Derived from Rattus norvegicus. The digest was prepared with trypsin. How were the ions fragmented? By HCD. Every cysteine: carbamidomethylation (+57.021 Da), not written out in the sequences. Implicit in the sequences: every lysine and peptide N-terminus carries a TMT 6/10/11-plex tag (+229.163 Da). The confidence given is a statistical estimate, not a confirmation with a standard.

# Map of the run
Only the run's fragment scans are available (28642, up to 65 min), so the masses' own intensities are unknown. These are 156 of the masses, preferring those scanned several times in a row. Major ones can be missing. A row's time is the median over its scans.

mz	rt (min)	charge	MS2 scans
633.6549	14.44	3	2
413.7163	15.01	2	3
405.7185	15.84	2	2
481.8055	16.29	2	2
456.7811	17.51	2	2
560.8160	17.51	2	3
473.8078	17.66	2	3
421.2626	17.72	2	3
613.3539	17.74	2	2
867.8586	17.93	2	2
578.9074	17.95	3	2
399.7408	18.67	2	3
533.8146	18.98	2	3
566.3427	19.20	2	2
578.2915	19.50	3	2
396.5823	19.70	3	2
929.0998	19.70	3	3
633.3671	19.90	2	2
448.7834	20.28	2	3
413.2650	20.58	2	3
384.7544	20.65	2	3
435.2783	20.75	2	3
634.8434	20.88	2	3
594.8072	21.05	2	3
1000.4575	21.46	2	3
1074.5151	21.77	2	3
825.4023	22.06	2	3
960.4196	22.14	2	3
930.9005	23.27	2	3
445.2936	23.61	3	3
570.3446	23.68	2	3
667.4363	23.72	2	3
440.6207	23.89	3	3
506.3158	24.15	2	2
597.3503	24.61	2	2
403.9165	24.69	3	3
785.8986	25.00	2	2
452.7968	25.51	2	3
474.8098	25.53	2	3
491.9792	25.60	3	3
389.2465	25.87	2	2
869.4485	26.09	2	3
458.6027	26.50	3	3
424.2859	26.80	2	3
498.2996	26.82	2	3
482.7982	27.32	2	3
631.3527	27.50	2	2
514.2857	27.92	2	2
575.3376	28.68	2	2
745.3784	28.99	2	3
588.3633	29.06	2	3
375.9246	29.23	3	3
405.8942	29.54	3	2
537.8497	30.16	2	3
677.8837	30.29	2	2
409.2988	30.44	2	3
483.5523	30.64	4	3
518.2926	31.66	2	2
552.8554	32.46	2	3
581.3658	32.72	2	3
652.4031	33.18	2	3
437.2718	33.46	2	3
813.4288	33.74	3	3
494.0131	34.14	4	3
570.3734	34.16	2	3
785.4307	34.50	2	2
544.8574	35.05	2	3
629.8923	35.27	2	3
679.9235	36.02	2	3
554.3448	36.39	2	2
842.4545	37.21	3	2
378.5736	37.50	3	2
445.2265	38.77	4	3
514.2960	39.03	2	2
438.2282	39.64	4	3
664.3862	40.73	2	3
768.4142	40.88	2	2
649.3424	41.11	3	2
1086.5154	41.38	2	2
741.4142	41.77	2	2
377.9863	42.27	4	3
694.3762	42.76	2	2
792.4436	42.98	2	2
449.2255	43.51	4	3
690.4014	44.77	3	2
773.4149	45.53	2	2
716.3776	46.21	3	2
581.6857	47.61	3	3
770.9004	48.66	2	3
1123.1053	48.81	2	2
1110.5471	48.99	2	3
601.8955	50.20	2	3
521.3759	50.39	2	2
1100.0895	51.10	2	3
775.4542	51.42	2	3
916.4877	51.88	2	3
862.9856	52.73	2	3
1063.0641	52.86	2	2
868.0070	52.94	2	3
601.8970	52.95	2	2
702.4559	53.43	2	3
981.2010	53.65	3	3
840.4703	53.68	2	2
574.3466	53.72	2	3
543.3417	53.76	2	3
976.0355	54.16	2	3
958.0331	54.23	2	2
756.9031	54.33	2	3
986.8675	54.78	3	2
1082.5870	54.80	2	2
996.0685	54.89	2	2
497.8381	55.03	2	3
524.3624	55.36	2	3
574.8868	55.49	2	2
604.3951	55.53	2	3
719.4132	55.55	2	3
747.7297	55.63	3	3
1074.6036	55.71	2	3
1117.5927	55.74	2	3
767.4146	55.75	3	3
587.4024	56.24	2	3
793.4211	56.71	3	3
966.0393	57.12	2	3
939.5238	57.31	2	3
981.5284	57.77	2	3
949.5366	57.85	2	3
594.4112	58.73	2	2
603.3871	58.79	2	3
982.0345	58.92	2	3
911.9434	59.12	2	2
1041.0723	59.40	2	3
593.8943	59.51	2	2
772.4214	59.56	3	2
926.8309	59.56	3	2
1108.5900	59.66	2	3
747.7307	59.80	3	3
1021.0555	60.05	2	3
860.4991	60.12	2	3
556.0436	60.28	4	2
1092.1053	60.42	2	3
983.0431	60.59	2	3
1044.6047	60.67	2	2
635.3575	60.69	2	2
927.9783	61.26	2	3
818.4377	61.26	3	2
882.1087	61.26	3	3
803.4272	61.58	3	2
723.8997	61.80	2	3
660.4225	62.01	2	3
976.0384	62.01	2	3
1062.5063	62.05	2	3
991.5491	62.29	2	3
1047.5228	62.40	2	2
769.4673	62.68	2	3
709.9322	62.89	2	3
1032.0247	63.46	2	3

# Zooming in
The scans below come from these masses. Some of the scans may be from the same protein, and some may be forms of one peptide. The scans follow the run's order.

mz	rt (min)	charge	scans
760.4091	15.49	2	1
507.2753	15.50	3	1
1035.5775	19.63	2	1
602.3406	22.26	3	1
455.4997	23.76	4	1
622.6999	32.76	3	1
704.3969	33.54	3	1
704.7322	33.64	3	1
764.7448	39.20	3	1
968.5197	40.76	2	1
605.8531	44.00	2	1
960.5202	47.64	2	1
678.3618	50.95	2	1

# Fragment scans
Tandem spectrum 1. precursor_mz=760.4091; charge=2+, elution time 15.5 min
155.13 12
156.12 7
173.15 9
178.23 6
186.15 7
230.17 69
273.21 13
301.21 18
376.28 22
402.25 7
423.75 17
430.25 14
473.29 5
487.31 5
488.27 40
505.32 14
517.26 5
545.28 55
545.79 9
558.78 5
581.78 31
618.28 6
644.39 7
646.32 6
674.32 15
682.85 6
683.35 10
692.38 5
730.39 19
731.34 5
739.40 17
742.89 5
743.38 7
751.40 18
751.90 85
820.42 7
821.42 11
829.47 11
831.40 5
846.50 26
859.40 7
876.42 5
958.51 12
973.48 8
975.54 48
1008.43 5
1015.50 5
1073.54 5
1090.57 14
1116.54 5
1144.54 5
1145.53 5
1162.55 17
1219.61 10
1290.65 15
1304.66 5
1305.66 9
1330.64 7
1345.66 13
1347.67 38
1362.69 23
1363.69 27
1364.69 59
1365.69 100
Peak identities: 376.28 y1+; 505.32 y2+; 846.50 y5+; 423.75 y5++; 975.54 y6+; 488.27 y6++; 1090.57 y7+; 545.79 y7++; 1219.61 y8+; 301.21 b1+; 430.25 b2+; 545.28 b3+; 674.32 b4+; 731.34 b5+; 859.40 b6+; 1015.50 b7+; 1144.54 b8+; 487.31 y2-H2O+; 644.39 y3-NH3+; 829.47 y5-NH3+; 958.51 y6-NH3+; 1073.54 y7-NH3+; 273.21 a1+; 402.25 a2+; 646.32 a4+; 831.40 a6+; 1116.54 a8+; 751.40 p-H2O++; 751.90 p-NH3++; 230.17 tag ion
Putative peptide: AEDEGQREK
Probability: 99%
Source protein: Heat shock 70 kDa protein 1-like (Hspa1l, P55063)

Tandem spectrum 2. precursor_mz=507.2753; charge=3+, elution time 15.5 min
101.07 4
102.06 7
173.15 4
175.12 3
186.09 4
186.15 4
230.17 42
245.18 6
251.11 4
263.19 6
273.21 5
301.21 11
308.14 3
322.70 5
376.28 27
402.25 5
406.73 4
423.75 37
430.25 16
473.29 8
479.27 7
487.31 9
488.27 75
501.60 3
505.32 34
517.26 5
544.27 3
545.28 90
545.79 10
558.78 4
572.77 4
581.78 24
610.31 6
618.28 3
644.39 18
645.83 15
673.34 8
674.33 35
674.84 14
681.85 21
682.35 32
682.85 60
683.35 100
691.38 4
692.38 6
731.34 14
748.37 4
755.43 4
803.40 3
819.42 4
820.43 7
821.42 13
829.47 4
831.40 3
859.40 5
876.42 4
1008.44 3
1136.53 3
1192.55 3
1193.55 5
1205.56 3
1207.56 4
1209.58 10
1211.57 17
Same neutral mass as scan 1, in a different charge state and at about the same time. Shared peaks include scan 1's b3+, b5+, b6+, y1+, y2+, y5++, y6++ and y7++.
Peak identities: 376.28 y1+; 505.32 y2+; 423.75 y5++; 488.27 y6++; 545.79 y7++; 610.31 y8++; 301.21 b1+; 430.25 b2+; 545.28 b3+; 731.34 b5+; 859.40 b6+; 572.77 b8++; 487.31 y2-H2O+; 644.39 y3-NH3+; 322.70 y3-NH3++; 829.47 y5-NH3+; 479.27 y6-H2O++; 273.21 a1+; 402.25 a2+; 831.40 a6+; 501.60 p-NH3+++; 186.09 internal GQ; 101.07 immonium Q; 102.06 immonium E; 230.17 tag ion
Putative peptide: AEDEGQREK
Probability: 99%
Source protein: Heat shock 70 kDa protein 1-like (Hspa1l, P55063)

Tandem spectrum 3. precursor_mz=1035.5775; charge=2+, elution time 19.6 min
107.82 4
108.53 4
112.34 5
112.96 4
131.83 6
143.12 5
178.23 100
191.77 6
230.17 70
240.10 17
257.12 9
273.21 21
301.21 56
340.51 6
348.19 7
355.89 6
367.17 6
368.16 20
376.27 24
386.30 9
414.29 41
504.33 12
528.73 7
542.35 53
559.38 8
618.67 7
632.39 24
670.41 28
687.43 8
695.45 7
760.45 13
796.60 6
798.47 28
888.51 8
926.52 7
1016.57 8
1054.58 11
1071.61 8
Peak identities: 376.27 y1+; 504.33 y2+; 632.39 y3+; 760.45 y4+; 888.51 y5+; 1016.57 y6+; 301.21 b1+; 414.29 b2+; 542.35 b3+; 670.41 b4+; 798.47 b5+; 926.52 b6+; 1054.58 b7+; 273.21 a1+; 386.30 a2+; 257.12 internal QQ; 230.17 tag ion
Putative peptide: ALQQQQQQQQQQK
Probability: 99%
Source protein: GRB10 interacting GYF protein 2 (Gigyf2, A0A096MKC0)

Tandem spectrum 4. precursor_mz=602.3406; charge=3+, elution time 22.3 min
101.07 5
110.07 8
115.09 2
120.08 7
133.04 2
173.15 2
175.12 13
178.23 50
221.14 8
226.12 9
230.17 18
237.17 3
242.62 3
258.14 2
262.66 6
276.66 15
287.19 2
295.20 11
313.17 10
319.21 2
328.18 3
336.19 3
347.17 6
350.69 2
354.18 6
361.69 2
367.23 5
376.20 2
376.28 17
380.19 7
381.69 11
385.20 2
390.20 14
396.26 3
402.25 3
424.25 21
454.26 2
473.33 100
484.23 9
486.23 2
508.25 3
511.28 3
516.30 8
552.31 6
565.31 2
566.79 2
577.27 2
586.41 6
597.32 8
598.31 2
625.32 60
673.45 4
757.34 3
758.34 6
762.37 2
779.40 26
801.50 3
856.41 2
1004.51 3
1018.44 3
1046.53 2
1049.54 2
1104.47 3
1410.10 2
Peak identities: 376.28 y1+; 473.33 y2+; 237.17 y2++; 586.41 y3+; 673.45 y4+; 801.50 y5+; 367.23 b1+; 454.26 b2+; 511.28 b3+; 625.32 b4+; 313.17 b4++; 361.69 b5++; 779.40 b6+; 390.20 b6++; 1004.51 b8+; 566.79 b9++; 762.37 b6-NH3+; 381.69 b6-NH3++; 226.12 internal PQ; 354.18 internal PQQ; 380.19 internal PGPQ; 508.25 internal PGPQQ; 101.07 immonium Q; 110.07 immonium H; 230.17 tag ion
Putative peptide: HSGNPGPQQSIPK
Probability: 99%
Source protein: Vacuolar protein sorting 13 homolog B (Vps13b, A0A8I5Y7Q0)
Probable second peptide in the scan: GHQFSCVCLHGDR/3 at m/z 601.28, with 175.12 y1+; 347.17 y3+; 424.25 b2+; 484.23 y4+; 552.31 b3+; 757.34 y6+; 856.41 y7+

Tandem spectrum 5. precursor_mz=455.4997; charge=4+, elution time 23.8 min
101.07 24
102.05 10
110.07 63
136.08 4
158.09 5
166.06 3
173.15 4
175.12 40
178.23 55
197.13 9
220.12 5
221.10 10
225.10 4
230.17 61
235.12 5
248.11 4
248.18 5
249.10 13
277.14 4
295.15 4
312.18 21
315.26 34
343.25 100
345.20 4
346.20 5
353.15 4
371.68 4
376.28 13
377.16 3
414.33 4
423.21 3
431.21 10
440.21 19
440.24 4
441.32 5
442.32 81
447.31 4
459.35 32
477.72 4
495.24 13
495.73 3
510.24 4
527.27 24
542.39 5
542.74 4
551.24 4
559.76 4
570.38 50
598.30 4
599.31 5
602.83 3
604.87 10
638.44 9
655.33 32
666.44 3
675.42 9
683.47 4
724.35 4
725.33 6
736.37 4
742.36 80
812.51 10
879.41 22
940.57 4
Peak identities: 175.12 y1+; 312.18 y2+; 440.24 y3+; 527.27 y4+; 598.30 y5+; 655.33 y6+; 742.36 y7+; 371.68 y7++; 879.41 y8+; 440.21 y8++; 343.25 b1+; 442.32 b2+; 570.38 b3+; 683.47 b4+; 812.51 b5+; 940.57 b6+; 158.09 y1-NH3+; 295.15 y2-NH3+; 423.21 y3-NH3+; 510.24 y4-NH3+; 724.35 y7-H2O+; 725.33 y7-NH3+; 431.21 y8-H2O++; 495.24 y9-H2O++; 495.73 y9-NH3++; 559.76 y10-H2O++; 666.44 b4-NH3+; 602.83 b9-NH3++; 315.26 a1+; 414.33 a2+; 542.39 a3+; 225.10 internal HS; 353.15 internal QHS; 101.07 immonium Q; 102.05 immonium E; 110.07 immonium H; 230.17 tag ion
Putative peptide: IVQIEQHSGASQHR
Probability: 99%
Source protein: Vacuolar protein sorting 13 homolog B (Vps13b, A0A8I5Y7Q0)

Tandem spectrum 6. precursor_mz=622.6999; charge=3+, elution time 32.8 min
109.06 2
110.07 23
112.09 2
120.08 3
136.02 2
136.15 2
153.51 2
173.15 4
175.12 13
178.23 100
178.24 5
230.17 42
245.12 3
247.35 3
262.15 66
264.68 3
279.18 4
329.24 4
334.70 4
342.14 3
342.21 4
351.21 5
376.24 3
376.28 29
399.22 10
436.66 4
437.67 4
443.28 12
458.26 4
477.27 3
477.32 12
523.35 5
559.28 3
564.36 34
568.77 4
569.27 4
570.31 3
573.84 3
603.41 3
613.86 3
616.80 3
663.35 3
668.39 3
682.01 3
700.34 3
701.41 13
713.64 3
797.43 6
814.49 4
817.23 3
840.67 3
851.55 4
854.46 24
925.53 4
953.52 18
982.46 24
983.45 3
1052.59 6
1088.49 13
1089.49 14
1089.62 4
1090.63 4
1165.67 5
Peak identities: 376.28 y1+; 477.32 y2+; 564.36 y3+; 701.41 y4+; 351.21 y4++; 814.49 y5+; 329.24 b1+; 443.28 b2+; 668.39 b4+; 797.43 b5+; 854.46 b6+; 953.52 b7+; 1052.59 b8+; 1165.67 b9+; 342.21 y4-H2O++; 925.53 a7+; 110.07 immonium H; 230.17 tag ion
Putative peptide: VNPQEGVVLHSTK
Probability: 99%
Source protein: Bifunctional UDP-N-acetylglucosamine 2-epimerase/N-acetylmannosamine kinase (Gne, O35826)

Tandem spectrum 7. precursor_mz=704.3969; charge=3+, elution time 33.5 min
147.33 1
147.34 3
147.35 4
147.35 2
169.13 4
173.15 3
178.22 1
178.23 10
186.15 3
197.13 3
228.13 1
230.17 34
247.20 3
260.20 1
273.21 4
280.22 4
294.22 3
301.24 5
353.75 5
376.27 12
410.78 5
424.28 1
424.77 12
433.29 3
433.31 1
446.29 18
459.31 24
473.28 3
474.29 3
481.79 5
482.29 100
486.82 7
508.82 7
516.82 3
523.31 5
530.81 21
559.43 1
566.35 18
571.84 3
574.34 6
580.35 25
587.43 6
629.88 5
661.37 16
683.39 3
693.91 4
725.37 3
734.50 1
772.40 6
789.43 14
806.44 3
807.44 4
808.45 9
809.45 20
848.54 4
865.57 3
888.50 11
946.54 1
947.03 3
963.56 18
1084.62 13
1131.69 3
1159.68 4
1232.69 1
Peak identities: 376.27 y1+; 523.31 y2+; 725.37 y4+; 587.43 b1+; 294.22 b1++; 734.50 b2+; 848.54 b3+; 424.77 b3++; 963.56 b4+; 482.29 b4++; 530.81 b5++; 1159.68 b6+; 580.35 b6++; 629.88 b7++; 693.91 b8++; 459.31 y2-CH4SO+; 574.34 y3-CH4SO+; 661.37 y4-CH4SO+; 789.43 y5-CH4SO+; 888.50 y6-CH4SO+; 1084.62 y8-CH4SO+; 946.54 b4-NH3+; 473.28 b4-H2O++; 571.84 b6-NH3++; 559.43 a1+; 1131.69 a6+; 169.13 internal PV-CO; 197.13 internal PV; 228.13 internal VQ; 230.17 tag ion
Putative peptide: KFNDPVVQSDM[Oxidation]K
Probability: 99%
Source protein: Heat shock 70 kDa protein 1-like (Hspa1l, P55063)

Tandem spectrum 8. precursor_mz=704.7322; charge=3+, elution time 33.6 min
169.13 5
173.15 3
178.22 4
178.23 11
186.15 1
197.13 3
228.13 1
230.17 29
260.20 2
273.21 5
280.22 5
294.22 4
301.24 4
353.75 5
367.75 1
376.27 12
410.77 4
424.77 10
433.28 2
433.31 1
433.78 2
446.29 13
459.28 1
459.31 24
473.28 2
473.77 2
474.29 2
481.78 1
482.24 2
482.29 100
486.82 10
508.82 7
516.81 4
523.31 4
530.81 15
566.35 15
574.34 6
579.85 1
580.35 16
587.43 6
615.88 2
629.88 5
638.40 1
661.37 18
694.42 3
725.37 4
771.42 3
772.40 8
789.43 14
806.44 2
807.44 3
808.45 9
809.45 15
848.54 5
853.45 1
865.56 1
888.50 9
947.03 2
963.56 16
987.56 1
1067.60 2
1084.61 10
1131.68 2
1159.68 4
Peak identities: 376.27 y1+; 523.31 y2+; 725.37 y4+; 587.43 b1+; 294.22 b1++; 367.75 b2++; 848.54 b3+; 424.77 b3++; 963.56 b4+; 482.29 b4++; 530.81 b5++; 1159.68 b6+; 580.35 b6++; 629.88 b7++; 459.31 y2-CH4SO+; 574.34 y3-CH4SO+; 661.37 y4-CH4SO+; 789.43 y5-CH4SO+; 888.50 y6-CH4SO+; 1084.61 y8-CH4SO+; 473.28 b4-H2O++; 473.77 b4-NH3++; 1131.68 a6+; 169.13 internal PV-CO; 197.13 internal PV; 228.13 internal VQ; 230.17 tag ion
Putative peptide: KFNDPVVQSDM[Oxidation]K selected as M+1
Probability: 99%
Source protein: Heat shock 70 kDa protein 1-like (Hspa1l, P55063)

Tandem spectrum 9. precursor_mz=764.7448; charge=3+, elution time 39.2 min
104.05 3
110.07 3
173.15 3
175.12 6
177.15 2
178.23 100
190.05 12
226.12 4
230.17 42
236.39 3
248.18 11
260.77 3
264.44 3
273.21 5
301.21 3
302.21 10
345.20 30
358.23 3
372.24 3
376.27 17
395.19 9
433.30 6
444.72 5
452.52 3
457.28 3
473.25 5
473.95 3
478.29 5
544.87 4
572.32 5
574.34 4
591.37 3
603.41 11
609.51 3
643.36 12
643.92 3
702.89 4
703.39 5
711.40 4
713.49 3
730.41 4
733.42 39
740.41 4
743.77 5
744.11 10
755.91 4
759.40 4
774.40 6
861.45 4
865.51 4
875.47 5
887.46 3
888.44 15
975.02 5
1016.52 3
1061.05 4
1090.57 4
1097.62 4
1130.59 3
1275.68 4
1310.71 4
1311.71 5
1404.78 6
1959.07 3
Peak identities: 175.12 y1+; 603.41 y3+; 302.21 y3++; 865.51 y5+; 1404.78 y10+; 702.89 y10++; 345.20 b1+; 473.25 b2+; 572.32 b3+; 643.36 b4+; 774.40 b5+; 888.44 b6+; 104.05 immonium M; 230.17 tag ion; 703.39 y10++ isotope
Putative peptide: N[Deamidated]QVAMNPQNTVFDAKR
Probability: 99%
Source protein: Heat shock 70 kDa protein 1-like (Hspa1l, P55063)

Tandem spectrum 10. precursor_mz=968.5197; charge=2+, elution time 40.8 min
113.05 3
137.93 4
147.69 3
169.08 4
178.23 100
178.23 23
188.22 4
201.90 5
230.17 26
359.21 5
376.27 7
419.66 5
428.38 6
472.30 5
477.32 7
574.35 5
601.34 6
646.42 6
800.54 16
Peak identities: 376.27 y1+; 477.32 y2+; 800.54 y5+; 359.21 b1+; 472.30 b2+; 601.34 b3+; 230.17 tag ion
Putative peptide: ELENM[Oxidation]CNPIITK
Probability: 99%
Source protein: Heat shock 70 kDa protein 1-like (Hspa1l, P55063)

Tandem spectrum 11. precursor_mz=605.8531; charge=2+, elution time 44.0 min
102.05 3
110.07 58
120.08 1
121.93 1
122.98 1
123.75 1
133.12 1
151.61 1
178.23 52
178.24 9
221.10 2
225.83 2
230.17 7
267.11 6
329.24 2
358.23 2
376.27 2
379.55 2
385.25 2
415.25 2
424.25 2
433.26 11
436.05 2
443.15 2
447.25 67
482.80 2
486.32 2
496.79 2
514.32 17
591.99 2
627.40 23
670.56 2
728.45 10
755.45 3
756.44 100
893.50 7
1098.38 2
Peak identities: 358.23 b1+; 415.25 b2+; 514.32 b3+; 627.40 b4+; 756.44 b5+; 893.50 b6+; 447.25 b6++; 496.79 b7++; 486.32 a3+; 728.45 a5+; 267.11 internal EH; 102.05 immonium E; 110.07 immonium H; 230.17 tag ion
Putative peptide: QGVLEHVLS
Probability: 98%
Source protein: DNA replication complex GINS protein PSF1 (Gins1, A0ABK0M5L5)

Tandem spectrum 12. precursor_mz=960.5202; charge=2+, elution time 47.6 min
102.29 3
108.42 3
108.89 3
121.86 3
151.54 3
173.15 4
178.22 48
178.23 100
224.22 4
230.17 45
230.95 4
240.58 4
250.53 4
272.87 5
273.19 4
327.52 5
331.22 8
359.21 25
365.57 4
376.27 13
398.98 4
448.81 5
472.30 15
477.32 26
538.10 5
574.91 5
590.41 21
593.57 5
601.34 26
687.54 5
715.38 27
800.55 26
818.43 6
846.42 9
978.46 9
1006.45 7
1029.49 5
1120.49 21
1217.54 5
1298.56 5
Compared with scan 10, this peptide measures about 16.00 Da lighter. Shared peaks include scan 10's b1+, b2+, b3+, y1+, y2+ and y5+.
Peak identities: 376.27 y1+; 477.32 y2+; 590.41 y3+; 800.55 y5+; 359.21 b1+; 472.30 b2+; 601.34 b3+; 715.38 b4+; 846.42 b5+; 1006.45 b6+; 1120.49 b7+; 1217.54 b8+; 331.22 a1+; 818.43 a5+; 978.46 a6+; 230.17 tag ion
Putative peptide: ELENMCNPIITK
Probability: 99%
Source protein: Heat shock 70 kDa protein 1-like (Hspa1l, P55063)

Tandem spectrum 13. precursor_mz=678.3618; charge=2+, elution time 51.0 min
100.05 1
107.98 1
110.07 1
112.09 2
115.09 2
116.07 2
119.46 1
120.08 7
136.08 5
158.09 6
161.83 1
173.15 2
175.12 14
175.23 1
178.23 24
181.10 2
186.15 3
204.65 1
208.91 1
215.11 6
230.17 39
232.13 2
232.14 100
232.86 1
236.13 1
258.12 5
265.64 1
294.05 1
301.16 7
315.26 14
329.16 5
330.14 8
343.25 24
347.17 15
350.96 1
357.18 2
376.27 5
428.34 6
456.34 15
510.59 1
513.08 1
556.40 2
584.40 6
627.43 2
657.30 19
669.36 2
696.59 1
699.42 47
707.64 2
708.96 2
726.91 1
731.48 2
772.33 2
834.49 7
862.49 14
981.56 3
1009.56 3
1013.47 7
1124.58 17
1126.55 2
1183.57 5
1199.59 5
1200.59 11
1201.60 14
Peak identities: 175.12 y1+; 232.14 y2+; 347.17 y3+; 657.30 y5+; 329.16 y5++; 772.33 y6+; 1013.47 y8+; 343.25 b1+; 456.34 b2+; 584.40 b3+; 699.42 b4+; 862.49 b5+; 1009.56 b6+; 1124.58 b7+; 158.09 y1-NH3+; 215.11 y2-NH3+; 330.14 y3-NH3+; 315.26 a1+; 428.34 a2+; 556.40 a3+; 834.49 a5+; 981.56 a6+; 357.18 internal LQD; 112.09 immonium R-NH3; 120.08 immonium F; 136.08 immonium Y; 230.17 tag ion
Putative peptide: LLQDYFN[Deamidated]GR
Probability: 99%
Source protein: Heat shock 70 kDa protein 1-like (Hspa1l, P55063)

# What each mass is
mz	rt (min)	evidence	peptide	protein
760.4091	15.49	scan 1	AEDEGQREK	Hspa1l
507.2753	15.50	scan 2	AEDEGQREK	Hspa1l
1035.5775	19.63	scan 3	ALQQQQQQQQQQK	Gigyf2
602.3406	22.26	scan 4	HSGNPGPQQSIPK	Vps13b
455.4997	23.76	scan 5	IVQIEQHSGASQHR	Vps13b
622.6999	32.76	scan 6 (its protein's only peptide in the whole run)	VNPQEGVVLHSTK	Gne (rests on one peptide)
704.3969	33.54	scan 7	KFNDPVVQSDM[Oxidation]K	Hspa1l
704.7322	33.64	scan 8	KFNDPVVQSDM[Oxidation]K selected as M+1	Hspa1l
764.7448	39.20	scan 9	N[Deamidated]QVAMNPQNTVFDAKR	Hspa1l
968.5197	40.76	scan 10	ELENM[Oxidation]CNPIITK	Hspa1l
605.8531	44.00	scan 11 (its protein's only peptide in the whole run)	QGVLEHVLS	Gins1 (rests on one peptide)
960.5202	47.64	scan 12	ELENMCNPIITK	Hspa1l
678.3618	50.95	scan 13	LLQDYFN[Deamidated]GR	Hspa1l

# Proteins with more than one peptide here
- Scans 1, 2, 7, 8, 9, 10, 12 and 13: 5 peptides of Heat shock 70 kDa protein 1-like (Hspa1l, P55063). These scans cover residues 59-74, 79-90, 351-359, 529-537 and 600-611 of its 641 residues.
- Scans 4 and 5: 2 peptides of Vacuolar protein sorting 13 homolog B (Vps13b, A0A8I5Y7Q0). These scans cover residues 1788-1801 and 2204-2216 of its 4004 residues.